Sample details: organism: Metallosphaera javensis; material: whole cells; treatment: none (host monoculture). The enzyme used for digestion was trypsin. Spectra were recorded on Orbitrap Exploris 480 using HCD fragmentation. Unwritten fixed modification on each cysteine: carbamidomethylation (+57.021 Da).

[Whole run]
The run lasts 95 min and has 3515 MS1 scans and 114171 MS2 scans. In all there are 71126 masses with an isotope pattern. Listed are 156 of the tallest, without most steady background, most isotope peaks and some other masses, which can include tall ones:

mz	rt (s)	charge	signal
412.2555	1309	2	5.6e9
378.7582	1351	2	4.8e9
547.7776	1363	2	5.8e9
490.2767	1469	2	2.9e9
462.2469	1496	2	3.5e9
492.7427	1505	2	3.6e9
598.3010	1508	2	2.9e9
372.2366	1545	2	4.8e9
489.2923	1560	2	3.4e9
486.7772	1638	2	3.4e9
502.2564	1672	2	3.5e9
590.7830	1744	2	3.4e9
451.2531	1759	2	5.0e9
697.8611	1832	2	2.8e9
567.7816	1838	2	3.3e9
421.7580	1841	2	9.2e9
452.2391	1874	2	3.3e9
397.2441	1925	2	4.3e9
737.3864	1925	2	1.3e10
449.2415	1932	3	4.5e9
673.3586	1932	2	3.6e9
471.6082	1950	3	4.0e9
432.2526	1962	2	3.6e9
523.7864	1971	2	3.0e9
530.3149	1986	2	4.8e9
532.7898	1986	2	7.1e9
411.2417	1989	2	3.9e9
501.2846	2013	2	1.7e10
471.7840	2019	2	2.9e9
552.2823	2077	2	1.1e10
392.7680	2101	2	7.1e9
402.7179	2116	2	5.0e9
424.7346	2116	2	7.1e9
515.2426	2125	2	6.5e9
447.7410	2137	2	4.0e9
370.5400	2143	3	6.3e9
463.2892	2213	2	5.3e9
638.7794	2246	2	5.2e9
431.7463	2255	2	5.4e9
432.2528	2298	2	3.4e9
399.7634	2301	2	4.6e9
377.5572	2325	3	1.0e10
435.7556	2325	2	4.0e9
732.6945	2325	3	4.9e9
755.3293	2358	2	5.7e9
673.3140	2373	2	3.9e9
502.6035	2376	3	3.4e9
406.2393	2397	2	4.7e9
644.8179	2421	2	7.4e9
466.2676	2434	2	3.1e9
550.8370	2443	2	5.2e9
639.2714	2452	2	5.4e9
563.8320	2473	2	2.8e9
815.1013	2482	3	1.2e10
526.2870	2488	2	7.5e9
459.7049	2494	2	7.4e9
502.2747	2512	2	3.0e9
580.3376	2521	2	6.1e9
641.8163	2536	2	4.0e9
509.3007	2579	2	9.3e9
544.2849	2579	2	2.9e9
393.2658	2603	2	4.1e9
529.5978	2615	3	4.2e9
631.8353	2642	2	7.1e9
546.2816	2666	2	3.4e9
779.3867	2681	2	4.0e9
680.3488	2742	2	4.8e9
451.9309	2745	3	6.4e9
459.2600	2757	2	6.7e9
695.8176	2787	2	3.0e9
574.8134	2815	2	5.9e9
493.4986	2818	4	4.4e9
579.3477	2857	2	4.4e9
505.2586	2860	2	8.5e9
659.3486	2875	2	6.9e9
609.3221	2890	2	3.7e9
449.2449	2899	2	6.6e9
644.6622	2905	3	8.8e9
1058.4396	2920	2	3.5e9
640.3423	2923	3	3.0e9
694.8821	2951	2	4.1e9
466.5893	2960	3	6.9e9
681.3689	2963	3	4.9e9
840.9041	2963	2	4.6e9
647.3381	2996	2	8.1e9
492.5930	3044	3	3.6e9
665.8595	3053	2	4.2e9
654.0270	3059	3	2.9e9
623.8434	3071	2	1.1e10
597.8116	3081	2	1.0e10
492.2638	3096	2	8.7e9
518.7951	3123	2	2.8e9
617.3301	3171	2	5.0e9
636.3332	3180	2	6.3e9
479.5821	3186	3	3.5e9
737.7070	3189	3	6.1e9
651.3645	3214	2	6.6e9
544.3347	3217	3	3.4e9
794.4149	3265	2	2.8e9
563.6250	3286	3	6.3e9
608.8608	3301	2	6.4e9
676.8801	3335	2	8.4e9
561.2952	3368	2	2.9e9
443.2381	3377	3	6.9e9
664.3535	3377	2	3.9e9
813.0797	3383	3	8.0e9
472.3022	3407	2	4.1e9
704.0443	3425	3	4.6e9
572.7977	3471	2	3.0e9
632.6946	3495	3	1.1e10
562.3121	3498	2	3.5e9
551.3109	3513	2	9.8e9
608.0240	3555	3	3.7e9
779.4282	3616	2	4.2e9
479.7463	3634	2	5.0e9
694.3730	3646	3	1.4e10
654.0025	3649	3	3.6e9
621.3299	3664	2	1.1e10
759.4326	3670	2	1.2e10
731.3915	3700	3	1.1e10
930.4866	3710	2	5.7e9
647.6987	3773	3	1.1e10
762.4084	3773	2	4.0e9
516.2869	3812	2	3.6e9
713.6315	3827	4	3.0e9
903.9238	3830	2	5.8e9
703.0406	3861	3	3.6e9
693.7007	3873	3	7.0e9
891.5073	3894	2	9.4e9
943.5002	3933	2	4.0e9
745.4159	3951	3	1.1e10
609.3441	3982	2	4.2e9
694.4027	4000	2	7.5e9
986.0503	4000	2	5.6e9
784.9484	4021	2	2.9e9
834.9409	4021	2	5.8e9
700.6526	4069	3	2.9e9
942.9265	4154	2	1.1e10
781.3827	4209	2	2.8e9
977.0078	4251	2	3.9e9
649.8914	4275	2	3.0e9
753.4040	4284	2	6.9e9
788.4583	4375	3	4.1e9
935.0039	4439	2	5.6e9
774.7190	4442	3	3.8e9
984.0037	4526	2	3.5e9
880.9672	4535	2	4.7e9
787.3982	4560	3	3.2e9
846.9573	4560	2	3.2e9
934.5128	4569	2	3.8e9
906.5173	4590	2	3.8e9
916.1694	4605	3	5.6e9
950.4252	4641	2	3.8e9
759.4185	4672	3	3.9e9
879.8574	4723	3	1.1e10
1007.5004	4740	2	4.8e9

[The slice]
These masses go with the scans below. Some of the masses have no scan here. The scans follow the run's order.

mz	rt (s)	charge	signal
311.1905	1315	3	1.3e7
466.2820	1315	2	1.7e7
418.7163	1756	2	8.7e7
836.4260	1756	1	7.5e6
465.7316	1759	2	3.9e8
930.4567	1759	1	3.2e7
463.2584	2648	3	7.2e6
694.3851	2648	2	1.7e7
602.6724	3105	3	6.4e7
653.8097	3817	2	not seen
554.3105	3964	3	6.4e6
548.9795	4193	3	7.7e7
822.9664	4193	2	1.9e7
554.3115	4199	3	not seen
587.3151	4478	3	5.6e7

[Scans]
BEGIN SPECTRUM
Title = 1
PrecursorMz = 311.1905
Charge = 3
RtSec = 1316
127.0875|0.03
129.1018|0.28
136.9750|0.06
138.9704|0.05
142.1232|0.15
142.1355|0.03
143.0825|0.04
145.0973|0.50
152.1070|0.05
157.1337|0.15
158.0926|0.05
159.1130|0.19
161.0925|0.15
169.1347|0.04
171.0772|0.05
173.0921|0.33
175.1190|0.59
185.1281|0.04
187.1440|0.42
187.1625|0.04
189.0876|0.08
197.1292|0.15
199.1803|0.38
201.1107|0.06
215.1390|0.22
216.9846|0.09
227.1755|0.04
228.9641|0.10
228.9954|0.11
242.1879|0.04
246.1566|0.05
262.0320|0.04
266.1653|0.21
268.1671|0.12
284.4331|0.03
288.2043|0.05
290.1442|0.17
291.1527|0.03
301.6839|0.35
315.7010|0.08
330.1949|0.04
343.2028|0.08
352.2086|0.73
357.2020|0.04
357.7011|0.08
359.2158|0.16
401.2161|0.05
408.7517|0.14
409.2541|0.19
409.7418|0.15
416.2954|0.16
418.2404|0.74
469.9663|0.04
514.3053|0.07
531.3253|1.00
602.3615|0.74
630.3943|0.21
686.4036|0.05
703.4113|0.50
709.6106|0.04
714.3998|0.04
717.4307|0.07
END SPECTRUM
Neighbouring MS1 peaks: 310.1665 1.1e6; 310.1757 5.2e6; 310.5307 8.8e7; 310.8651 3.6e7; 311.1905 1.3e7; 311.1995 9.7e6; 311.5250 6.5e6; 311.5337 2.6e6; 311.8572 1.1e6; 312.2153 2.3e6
Fragment assignments:
mz,ion
175.1190,y1
288.2043,y2
416.2954,y3
531.3253,y4
266.1653,y4(2+)
630.3943,y5
315.7010,y5(2+)
717.4307,y6
359.2158,y6(2+)
409.7418,y7(2+)
215.1390,b2
158.0926,y1-NH3
514.3053,y4-NH3
197.1292,b2-H2O
187.1440,a2
Peptide matches:
* LTSVDKLR (99%)

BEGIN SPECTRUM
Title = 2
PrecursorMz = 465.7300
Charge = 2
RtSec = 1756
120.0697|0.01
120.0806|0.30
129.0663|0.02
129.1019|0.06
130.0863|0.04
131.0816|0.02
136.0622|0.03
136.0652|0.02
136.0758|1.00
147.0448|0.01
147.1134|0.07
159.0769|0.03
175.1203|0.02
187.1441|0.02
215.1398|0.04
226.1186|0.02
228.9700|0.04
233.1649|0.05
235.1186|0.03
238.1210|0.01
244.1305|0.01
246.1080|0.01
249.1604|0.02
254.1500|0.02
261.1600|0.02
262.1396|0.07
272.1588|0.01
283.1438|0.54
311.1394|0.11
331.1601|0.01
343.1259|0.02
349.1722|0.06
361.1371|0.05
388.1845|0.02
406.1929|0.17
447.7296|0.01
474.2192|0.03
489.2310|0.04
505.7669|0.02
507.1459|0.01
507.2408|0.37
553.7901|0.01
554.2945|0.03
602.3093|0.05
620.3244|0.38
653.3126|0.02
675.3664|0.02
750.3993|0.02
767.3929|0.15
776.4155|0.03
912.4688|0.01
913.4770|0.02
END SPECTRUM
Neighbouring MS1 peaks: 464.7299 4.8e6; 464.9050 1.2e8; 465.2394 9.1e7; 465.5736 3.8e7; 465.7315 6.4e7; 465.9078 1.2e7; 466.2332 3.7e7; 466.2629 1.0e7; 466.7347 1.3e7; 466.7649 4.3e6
Fragment assignments:
mz,ion
147.1134,y1
262.1396,y2
349.1722,y3
406.1929,y4
507.2408,y5
620.3244,y6
767.3929,y7
311.1394,b2
129.1019,y1-H2O
130.0863,y1-NH3
244.1305,y2-H2O
331.1601,y3-H2O
388.1845,y4-H2O
489.2310,y5-H2O
602.3093,y6-H2O
283.1438,a2
131.0816,internal TG-CO
159.0769,internal TG
187.1441,internal IT-CO
215.1398,internal IT
233.1649,internal FI-CO
246.1080,internal TGS
254.1500,internal ITG-H2O
261.1600,internal FI
272.1588,internal ITG
361.1371,internal TGSD
120.0806,Imm-F
136.0758,Imm-Y
Peptide matches:
* YFITGSDK (99%)

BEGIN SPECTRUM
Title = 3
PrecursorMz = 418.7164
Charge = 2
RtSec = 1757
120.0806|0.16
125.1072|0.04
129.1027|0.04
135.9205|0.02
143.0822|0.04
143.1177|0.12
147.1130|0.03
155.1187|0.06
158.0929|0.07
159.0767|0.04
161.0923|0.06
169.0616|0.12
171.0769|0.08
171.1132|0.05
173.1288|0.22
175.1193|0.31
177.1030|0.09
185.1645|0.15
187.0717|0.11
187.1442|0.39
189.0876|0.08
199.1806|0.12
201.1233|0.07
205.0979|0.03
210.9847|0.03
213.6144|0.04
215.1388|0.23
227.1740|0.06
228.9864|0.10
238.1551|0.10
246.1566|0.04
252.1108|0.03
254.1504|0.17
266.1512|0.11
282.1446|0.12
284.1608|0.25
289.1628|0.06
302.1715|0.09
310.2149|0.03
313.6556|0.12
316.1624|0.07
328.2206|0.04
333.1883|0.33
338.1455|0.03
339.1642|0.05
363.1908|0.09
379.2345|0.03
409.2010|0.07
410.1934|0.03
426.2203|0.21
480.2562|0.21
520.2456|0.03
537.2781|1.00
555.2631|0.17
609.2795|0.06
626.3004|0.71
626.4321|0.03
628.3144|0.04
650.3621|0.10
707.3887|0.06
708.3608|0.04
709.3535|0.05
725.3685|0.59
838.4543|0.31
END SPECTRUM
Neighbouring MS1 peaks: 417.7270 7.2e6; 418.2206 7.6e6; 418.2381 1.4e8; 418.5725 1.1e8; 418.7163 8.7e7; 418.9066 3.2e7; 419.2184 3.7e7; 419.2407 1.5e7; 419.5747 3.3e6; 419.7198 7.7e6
Fragment assignments:
mz,ion
175.1193,y1
246.1566,y2
333.1883,y3
480.2562,y4
537.2781,y5
650.3621,y6
707.3887,y7
187.0717,b2
158.0929,y1-NH3
316.1624,y3-NH3
169.0616,b2-H2O
282.1446,b3-H2O
339.1642,b4-H2O
159.0767,a2
120.0806,Imm-F
Peptide matches:
* EGIGFSAR (99%)

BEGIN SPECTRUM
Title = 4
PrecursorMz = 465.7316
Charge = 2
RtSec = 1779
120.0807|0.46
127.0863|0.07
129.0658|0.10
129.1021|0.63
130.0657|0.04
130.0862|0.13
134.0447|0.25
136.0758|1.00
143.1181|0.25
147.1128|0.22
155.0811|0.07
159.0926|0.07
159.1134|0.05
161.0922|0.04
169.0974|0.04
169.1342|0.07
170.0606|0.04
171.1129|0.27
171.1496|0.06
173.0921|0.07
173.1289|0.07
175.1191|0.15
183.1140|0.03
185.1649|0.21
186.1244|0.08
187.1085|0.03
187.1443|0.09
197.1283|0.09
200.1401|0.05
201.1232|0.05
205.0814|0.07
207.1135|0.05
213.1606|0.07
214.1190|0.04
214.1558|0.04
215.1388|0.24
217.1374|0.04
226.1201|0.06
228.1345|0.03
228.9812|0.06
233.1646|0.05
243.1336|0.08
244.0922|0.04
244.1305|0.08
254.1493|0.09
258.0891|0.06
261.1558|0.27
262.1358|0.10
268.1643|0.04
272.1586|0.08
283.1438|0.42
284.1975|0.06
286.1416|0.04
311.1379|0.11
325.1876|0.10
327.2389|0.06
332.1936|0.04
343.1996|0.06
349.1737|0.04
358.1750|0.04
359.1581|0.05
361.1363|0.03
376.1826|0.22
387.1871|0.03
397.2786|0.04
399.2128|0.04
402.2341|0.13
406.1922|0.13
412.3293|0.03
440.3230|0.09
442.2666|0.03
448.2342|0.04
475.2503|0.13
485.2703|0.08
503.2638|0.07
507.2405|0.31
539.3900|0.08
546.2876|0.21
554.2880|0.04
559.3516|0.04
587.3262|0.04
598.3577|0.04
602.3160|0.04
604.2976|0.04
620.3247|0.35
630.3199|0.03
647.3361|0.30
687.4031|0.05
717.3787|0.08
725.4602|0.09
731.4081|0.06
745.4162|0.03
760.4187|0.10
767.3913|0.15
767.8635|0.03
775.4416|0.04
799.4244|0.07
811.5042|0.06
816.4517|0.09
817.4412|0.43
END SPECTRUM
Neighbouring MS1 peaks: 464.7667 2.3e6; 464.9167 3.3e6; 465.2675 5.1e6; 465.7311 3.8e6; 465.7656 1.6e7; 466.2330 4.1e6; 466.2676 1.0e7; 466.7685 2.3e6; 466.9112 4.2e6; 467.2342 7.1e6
The same precursor as scan 2 and at about the same time. Recurring here: scan 2's b2, y1, y2, y3, y4, y5, y6 and y7.
Fragment assignments:
mz,ion
147.1128,y1
262.1358,y2
349.1737,y3
406.1922,y4
507.2405,y5
620.3247,y6
767.3913,y7
311.1379,b2
129.1021,y1-H2O
130.0862,y1-NH3
244.1305,y2-H2O
602.3160,y6-H2O
283.1438,a2
254.1493,internal ITG-H2O
272.1586,internal ITG
361.1363,internal TGSD
120.0807,Imm-F
136.0758,Imm-Y
Peptide matches:
* YFITGSDK (99%)

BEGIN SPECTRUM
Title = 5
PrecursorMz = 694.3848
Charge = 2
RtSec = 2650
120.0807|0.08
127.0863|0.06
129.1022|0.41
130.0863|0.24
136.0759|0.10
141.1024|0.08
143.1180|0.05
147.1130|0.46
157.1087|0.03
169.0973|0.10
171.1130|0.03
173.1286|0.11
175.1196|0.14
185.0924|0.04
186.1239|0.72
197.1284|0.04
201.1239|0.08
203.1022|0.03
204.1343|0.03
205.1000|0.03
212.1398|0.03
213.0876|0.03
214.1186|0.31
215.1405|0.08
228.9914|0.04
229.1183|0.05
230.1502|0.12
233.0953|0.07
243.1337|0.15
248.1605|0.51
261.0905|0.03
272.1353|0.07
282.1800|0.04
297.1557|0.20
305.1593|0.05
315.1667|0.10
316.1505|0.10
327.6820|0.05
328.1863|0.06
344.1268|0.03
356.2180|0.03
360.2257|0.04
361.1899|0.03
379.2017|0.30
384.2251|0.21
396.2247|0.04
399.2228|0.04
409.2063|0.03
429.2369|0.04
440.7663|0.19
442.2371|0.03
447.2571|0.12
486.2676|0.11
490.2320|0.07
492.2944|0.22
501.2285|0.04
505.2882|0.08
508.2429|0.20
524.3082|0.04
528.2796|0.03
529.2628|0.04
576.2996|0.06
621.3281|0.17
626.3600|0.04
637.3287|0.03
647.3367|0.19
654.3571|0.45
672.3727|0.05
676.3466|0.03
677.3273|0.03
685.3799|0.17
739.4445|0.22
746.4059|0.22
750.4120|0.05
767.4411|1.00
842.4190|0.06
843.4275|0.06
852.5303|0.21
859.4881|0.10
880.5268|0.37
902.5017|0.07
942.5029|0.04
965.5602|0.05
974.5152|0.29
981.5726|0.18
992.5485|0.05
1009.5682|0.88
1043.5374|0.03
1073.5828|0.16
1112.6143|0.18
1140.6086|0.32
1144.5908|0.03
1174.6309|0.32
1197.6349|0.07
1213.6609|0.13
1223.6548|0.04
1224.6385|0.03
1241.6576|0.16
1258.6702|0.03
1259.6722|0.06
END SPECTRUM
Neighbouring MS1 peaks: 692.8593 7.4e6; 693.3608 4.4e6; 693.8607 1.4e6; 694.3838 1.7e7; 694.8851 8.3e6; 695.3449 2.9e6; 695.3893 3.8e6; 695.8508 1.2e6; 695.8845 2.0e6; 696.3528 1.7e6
Fragment assignments: -
Peptide matches: unknown

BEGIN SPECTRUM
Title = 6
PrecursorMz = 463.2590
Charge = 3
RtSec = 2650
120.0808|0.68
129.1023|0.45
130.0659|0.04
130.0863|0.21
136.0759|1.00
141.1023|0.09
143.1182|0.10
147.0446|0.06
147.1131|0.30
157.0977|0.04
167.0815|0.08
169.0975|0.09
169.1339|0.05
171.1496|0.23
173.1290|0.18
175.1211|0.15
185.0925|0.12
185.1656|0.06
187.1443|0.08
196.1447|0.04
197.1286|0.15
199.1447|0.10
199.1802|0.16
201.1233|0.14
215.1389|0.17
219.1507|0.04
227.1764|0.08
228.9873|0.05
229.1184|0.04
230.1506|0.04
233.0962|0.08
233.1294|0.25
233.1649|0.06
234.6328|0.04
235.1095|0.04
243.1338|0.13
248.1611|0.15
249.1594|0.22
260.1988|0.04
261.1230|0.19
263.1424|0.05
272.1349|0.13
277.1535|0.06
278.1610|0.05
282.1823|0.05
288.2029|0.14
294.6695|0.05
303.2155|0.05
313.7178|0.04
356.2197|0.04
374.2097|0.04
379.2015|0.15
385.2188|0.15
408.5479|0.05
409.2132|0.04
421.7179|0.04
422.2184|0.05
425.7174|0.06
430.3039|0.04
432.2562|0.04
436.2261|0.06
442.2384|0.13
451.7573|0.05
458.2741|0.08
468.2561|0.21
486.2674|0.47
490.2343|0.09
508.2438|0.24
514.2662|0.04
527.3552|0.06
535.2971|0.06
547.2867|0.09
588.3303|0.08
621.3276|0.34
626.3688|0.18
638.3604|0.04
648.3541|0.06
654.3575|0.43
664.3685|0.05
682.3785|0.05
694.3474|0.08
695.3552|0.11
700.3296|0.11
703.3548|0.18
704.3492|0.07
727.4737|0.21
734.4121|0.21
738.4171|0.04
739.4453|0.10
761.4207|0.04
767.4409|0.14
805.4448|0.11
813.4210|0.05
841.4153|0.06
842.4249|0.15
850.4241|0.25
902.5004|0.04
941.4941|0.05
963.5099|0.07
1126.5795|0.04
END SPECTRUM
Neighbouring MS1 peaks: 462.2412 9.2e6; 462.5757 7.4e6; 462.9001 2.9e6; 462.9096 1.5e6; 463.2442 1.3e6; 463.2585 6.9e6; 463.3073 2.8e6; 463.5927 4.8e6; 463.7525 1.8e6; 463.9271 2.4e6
Fragment assignments: -
Peptide matches: none found

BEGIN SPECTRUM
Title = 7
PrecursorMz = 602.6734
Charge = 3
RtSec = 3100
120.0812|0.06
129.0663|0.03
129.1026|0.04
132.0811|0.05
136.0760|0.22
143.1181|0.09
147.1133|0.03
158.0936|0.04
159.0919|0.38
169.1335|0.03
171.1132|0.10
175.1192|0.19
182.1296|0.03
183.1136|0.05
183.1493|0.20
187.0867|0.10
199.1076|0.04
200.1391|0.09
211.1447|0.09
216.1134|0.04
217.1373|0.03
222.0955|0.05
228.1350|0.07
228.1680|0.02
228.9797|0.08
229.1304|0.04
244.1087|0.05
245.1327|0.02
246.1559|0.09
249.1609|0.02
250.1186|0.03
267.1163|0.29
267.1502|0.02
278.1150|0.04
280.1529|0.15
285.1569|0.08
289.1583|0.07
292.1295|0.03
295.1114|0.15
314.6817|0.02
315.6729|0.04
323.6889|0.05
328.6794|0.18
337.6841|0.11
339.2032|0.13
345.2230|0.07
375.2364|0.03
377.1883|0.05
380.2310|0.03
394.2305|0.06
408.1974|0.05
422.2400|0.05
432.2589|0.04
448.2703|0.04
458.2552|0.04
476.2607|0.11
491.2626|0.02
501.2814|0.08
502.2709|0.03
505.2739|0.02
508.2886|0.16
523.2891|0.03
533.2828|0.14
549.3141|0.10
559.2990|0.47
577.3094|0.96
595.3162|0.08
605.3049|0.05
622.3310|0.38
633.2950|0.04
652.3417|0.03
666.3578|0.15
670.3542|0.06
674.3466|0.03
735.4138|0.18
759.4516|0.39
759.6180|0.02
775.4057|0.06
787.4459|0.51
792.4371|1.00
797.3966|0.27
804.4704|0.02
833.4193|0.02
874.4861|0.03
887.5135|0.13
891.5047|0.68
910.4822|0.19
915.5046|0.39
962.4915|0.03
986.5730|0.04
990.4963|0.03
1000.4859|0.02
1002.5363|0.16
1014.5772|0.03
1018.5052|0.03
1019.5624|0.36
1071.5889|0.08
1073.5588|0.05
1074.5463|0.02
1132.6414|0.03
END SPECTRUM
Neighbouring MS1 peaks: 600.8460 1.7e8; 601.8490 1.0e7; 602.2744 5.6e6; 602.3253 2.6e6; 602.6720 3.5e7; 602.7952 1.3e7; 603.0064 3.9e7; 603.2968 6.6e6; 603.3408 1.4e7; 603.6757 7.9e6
Fragment assignments:
mz,ion
175.1192,y1
246.1559,y2
345.2230,y3
508.2886,y4
622.3310,y5
735.4138,y6
792.4371,y7
891.5047,y8
1019.5624,y9
1132.6414,y10
476.2607,b4
577.3094,b5
289.1583,b5(2+)
337.6841,b6(2+)
787.4459,b7
394.2305,b7(2+)
915.5046,b8
458.2552,b8(2+)
1014.5772,b9
1071.5889,b10
158.0936,y1-NH3
229.1304,y2-NH3
491.2626,y4-NH3
605.3049,y5-NH3
775.4057,y7-NH3
874.4861,y8-NH3
1002.5363,y9-NH3
559.2990,b5-H2O
280.1529,b5-H2O(2+)
328.6794,b6-H2O(2+)
549.3141,a5
759.4516,a7
887.5135,a8
986.5730,a9
143.1181,internal GL-CO
171.1132,internal GL
183.1493,internal PI-CO
199.1076,internal TP
200.1391,internal QV-CO
211.1447,internal PI
228.1350,internal QV
250.1186,internal NY-CO
278.1150,internal NY
285.1569,internal QVG
339.2032,internal PIQ
136.0760,Imm-Y
Peptide matches:
* RYGVTPIQVGLNYVAR (99%)
Looks chimeric with: MYIMAYGSLR, charge 2, m/z 602.80; its peaks: b2 295.1114, y3 375.2364, b3 408.1974, y4 432.2589, y5 595.3162, y6 666.3578, y7 797.3966, y8 910.4822

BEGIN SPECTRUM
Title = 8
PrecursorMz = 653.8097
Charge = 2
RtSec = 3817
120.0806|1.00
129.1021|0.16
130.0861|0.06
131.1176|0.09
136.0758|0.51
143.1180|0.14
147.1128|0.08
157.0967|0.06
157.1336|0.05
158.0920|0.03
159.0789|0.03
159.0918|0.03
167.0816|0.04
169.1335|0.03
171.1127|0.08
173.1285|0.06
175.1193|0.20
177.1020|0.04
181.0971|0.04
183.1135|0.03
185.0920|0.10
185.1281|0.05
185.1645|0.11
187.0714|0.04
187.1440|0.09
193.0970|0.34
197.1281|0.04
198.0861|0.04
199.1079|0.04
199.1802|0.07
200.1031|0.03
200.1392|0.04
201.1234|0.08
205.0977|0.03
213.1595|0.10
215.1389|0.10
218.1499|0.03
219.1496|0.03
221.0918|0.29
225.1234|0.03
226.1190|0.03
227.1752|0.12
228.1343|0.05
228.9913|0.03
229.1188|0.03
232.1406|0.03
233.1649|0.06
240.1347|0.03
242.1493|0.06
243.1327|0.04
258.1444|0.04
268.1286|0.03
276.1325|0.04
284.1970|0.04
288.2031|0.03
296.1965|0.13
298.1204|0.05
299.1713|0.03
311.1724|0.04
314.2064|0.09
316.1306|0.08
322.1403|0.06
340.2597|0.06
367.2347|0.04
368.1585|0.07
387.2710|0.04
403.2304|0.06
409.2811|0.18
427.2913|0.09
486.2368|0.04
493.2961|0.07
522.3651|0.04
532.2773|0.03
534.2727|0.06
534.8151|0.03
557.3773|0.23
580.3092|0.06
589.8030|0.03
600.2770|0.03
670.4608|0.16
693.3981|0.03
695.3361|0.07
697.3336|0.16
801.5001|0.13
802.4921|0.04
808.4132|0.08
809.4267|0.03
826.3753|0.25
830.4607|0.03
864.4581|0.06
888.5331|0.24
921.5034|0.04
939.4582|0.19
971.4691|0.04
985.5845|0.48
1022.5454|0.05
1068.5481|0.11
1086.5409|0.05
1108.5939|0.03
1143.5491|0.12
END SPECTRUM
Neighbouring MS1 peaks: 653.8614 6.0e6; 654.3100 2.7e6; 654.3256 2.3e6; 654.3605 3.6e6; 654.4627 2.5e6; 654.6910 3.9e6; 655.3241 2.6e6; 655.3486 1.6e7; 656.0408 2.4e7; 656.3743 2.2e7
Fragment assignments: -
Peptide matches: not identified

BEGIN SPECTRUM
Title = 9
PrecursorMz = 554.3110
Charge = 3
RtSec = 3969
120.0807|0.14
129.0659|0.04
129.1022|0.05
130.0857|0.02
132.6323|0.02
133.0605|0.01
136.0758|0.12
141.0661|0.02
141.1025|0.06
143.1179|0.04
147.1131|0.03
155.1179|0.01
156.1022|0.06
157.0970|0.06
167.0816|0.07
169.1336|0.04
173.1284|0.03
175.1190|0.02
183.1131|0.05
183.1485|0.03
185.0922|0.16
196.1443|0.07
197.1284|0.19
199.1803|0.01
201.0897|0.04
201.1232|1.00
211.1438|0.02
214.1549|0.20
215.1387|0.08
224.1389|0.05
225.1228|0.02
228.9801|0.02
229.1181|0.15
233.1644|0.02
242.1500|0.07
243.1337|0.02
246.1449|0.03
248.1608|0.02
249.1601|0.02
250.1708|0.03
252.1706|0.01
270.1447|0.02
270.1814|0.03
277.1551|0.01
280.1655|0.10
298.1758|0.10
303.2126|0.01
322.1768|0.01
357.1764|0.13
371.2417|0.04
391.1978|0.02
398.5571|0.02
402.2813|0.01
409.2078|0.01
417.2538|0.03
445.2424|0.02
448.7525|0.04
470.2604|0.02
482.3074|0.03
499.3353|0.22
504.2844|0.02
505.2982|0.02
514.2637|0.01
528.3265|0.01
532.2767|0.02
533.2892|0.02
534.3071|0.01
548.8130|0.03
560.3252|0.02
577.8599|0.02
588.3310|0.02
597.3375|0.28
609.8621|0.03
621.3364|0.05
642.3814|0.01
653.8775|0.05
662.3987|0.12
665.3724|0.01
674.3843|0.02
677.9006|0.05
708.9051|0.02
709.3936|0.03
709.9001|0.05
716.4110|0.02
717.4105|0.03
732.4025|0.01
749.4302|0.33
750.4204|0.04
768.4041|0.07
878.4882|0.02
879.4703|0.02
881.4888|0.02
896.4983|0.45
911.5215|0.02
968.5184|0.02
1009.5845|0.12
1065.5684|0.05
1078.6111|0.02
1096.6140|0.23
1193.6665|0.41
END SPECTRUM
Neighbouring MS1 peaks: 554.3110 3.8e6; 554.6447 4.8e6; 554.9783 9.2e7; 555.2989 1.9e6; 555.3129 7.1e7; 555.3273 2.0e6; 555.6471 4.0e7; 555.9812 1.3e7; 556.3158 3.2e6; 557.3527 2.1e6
Fragment assignments: -
Peptide matches: unknown

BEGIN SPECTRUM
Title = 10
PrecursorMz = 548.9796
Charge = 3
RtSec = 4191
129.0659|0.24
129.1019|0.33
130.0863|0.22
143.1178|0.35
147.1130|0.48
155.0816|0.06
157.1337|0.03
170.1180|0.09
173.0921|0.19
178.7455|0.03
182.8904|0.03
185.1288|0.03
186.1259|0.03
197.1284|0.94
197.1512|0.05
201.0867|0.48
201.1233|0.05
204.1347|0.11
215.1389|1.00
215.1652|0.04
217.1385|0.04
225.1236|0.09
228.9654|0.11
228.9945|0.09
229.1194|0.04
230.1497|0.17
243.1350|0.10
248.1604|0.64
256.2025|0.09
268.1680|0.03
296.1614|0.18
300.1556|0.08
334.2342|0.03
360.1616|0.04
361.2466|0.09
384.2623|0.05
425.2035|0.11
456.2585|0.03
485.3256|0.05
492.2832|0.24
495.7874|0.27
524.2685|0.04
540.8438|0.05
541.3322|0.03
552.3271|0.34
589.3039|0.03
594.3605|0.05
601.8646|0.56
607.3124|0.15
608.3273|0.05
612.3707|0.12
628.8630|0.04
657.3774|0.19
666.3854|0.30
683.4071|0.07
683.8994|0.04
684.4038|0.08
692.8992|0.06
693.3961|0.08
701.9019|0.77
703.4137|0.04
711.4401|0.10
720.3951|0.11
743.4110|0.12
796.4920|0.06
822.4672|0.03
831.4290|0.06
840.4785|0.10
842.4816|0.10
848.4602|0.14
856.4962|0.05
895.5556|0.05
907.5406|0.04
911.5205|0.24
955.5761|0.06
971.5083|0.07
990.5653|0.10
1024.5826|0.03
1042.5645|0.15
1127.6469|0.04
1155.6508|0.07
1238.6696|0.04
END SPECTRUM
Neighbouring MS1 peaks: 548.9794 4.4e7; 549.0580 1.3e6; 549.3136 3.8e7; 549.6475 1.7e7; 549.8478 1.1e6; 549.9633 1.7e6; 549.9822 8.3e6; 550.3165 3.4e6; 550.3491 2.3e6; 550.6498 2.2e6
Fragment assignments:
mz,ion
147.1130,y1
248.1604,y2
361.2466,y3
492.2832,y4
607.3124,y5
720.3951,y6
848.4602,y7
990.5653,y8
495.7874,y8(2+)
552.3271,y9(2+)
601.8646,y10(2+)
666.3854,y11(2+)
701.9019,y12(2+)
243.1350,b2
129.1019,y1-H2O
130.0863,y1-NH3
230.1497,y2-H2O
589.3039,y5-H2O
831.4290,y7-NH3
657.3774,y11-H2O(2+)
692.8992,y12-H2O(2+)
693.3961,y12-NH3(2+)
225.1236,b2-H2O
296.1614,b3-H2O
425.2035,b4-H2O
524.2685,b5-H2O
215.1389,a2
157.1337,internal IA-CO
173.0921,internal AE-CO
185.1288,internal IA
201.0867,internal AE
201.1233,internal EV-CO
229.1194,internal EV
256.2025,internal LK[Methyl]
300.1556,internal AEV
360.1616,internal LDM
384.2623,internal LK[Methyl]Q
Peptide matches:
* EIAEVLK[Methyl]QLDMLTK (90%)

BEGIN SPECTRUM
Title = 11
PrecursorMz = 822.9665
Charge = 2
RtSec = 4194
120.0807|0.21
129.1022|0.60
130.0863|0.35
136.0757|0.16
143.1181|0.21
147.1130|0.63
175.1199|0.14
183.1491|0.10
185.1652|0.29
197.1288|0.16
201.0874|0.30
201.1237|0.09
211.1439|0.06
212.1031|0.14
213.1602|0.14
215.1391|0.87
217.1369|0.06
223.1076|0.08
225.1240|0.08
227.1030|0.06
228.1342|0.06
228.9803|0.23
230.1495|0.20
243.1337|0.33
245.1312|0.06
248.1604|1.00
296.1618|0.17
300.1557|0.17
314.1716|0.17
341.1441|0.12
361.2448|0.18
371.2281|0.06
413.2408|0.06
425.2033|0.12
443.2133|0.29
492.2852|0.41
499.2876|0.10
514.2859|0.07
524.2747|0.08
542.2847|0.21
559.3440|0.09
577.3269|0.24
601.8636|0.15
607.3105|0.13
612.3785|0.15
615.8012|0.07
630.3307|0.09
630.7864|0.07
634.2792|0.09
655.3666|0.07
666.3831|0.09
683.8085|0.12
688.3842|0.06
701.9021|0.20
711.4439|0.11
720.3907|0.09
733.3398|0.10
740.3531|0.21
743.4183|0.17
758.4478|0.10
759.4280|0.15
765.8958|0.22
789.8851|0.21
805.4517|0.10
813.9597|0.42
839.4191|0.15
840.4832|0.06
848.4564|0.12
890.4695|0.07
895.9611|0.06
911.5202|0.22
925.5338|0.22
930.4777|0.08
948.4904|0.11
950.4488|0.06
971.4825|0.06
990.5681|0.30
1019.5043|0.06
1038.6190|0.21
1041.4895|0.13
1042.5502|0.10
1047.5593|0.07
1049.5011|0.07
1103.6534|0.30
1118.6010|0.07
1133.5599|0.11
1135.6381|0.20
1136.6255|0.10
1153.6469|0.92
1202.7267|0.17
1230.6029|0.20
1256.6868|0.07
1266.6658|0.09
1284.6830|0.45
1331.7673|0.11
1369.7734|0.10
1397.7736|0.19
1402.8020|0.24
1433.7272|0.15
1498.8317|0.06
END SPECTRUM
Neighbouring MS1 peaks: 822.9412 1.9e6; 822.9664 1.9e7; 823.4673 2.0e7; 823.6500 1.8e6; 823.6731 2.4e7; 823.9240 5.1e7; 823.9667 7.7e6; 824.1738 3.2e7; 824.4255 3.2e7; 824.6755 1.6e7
Same neutral mass as scan 10, at another charge and at about the same time. Recurring here: scan 10's y4, y5, y6, y7, y8, y10(2+), y11(2+) and y12(2+).
Fragment assignments:
mz,ion
147.1130,y1
248.1604,y2
361.2448,y3
492.2852,y4
607.3105,y5
720.3907,y6
848.4564,y7
990.5681,y8
1103.6534,y9
1202.7267,y10
601.8636,y10(2+)
1331.7673,y11
666.3831,y11(2+)
1402.8020,y12
701.9021,y12(2+)
758.4478,y13(2+)
243.1337,b2
314.1716,b3
443.2133,b4
542.2847,b5
655.3666,b6
925.5338,b8
1038.6190,b9
1153.6469,b10
577.3269,b10(2+)
1284.6830,b11
1397.7736,b12
1498.8317,b13
129.1022,y1-H2O
130.0863,y1-NH3
230.1495,y2-H2O
225.1240,b2-H2O
296.1618,b3-H2O
425.2033,b4-H2O
524.2747,b5-H2O
1135.6381,b10-H2O
1136.6255,b10-NH3
1266.6658,b11-H2O
215.1391,a2
514.2859,a5
1256.6868,a11
1369.7734,a12
813.9597,p-H2O(2+)
185.1652,internal VL-CO
201.0874,internal AE
213.1602,internal VL
217.1369,internal ML-CO
245.1312,internal ML
300.1557,internal AEV
413.2408,internal IAEV
499.2876,internal K[Methyl]QLD
Peptide matches:
* EIAEVLK[Methyl]QLDMLTK (90%)

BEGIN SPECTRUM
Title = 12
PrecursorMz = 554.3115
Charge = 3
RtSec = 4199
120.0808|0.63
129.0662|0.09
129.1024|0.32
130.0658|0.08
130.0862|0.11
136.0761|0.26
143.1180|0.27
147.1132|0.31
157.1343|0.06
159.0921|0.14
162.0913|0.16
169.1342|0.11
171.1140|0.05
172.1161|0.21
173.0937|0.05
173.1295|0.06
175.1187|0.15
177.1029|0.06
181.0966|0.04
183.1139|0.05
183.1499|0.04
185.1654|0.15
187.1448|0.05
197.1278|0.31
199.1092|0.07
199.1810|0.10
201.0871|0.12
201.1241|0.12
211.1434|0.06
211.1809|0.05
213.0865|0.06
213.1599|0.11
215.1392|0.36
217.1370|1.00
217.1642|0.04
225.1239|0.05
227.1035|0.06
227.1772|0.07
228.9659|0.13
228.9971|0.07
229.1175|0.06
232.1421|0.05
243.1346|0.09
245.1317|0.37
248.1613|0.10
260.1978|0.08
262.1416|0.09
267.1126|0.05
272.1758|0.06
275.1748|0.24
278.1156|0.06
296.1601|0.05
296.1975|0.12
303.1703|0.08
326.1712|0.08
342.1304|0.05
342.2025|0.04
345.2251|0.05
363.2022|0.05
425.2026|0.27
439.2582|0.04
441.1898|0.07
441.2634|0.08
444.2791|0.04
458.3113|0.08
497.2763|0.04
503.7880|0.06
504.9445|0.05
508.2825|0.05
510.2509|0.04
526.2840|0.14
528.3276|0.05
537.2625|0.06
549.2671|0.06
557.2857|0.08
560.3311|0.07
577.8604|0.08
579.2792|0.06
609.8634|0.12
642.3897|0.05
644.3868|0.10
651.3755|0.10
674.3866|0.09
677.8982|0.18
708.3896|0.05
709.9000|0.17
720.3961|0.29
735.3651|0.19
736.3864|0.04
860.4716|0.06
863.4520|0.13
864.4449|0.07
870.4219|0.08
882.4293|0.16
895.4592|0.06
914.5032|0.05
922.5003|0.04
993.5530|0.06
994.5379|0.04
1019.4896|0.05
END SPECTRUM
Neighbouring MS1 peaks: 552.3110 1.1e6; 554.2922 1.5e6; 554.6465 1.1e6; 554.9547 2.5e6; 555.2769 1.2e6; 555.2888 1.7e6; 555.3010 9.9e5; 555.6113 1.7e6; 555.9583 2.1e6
Relative to scan 11, this peptide measures about 15.99 Da heavier. Shared peaks include that scan's b2, y1 and y2. Moved by the same mass, divided by the ion's charge: that scan's y4 to 508.2825, y6 to 736.3864, y7 to 864.4449, y10(2+) to 609.8634, y11(2+) to 674.3866.
Fragment assignments:
mz,ion
147.1132,y1
248.1613,y2
508.2825,y4
736.3864,y6
864.4449,y7
503.7880,y8(2+)
560.3311,y9(2+)
609.8634,y10(2+)
674.3866,y11(2+)
709.9000,y12(2+)
243.1346,b2
129.1024,y1-H2O
130.0862,y1-NH3
528.3276,y9-CH4SO(2+)
577.8604,y10-CH4SO(2+)
677.8982,y12-CH4SO(2+)
225.1239,b2-H2O
296.1601,b3-H2O
425.2026,b4-H2O
215.1392,a2
Peptide matches:
* EIAEVLK[Methyl]QLDM[Oxidation]LTK (85%)

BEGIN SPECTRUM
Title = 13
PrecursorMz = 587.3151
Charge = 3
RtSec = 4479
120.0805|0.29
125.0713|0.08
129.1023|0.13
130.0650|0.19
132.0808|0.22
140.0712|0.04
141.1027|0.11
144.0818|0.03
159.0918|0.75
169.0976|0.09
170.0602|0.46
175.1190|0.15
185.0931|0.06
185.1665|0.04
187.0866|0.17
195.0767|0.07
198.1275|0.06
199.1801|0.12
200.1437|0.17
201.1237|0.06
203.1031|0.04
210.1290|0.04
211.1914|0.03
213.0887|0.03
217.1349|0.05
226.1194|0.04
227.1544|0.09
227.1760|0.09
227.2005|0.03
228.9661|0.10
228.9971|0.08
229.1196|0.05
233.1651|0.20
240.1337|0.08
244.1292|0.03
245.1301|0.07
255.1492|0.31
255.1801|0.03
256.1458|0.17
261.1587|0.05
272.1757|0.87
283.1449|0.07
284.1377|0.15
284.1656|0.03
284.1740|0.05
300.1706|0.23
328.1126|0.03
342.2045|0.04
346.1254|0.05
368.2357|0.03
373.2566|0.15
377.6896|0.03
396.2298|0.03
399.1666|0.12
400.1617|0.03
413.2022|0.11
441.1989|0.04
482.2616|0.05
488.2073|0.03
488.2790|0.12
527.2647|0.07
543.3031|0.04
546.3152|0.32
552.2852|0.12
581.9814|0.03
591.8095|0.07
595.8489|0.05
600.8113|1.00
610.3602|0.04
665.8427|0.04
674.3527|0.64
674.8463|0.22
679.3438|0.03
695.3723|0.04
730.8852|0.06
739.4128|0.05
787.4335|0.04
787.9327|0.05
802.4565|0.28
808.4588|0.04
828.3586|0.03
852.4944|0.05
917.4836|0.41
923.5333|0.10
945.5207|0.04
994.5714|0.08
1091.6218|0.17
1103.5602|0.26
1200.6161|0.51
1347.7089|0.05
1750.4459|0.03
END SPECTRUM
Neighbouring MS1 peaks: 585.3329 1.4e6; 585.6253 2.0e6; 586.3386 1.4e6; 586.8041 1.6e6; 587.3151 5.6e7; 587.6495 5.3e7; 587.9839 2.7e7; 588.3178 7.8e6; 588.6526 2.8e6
Fragment assignments:
mz,ion
175.1190,y1
373.2566,y3
488.2790,y4
802.4565,y6
917.4836,y7
1103.5602,y8
552.2852,y8(2+)
1200.6161,y9
600.8113,y9(2+)
730.8852,y11(2+)
787.4335,y12(2+)
300.1706,b2
591.8095,y9-H2O(2+)
272.1757,a2
199.1801,internal II-CO
217.1349,internal FP-CO
227.1760,internal II
233.1651,internal IF-CO
244.1292,internal DK
245.1301,internal FP
256.1458,internal PW-CO
261.1587,internal IF
284.1377,internal PW
399.1666,internal PWD
527.2647,internal PWDK
120.0805,Imm-F
159.0918,Imm-W
787.9327,y12(2+) M+1
Peptide matches:
* WIIFPWDKWDVVR (99%)

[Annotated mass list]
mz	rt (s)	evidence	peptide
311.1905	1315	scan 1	LTSVDKLR
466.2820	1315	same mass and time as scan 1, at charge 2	LTSVDKLR
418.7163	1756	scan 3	EGIGFSAR
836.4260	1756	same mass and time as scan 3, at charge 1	EGIGFSAR
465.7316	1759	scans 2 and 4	YFITGSDK
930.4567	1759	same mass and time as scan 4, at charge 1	YFITGSDK
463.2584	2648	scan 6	unknown
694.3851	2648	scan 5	unknown
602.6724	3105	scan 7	RYGVTPIQVGLNYVAR
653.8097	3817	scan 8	unknown
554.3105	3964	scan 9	unknown
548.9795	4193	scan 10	EIAEVLK[Methyl]QLDMLTK
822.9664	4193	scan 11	EIAEVLK[Methyl]QLDMLTK
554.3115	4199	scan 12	EIAEVLK[Methyl]QLDM[Oxidation]LTK
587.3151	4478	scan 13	WIIFPWDKWDVVR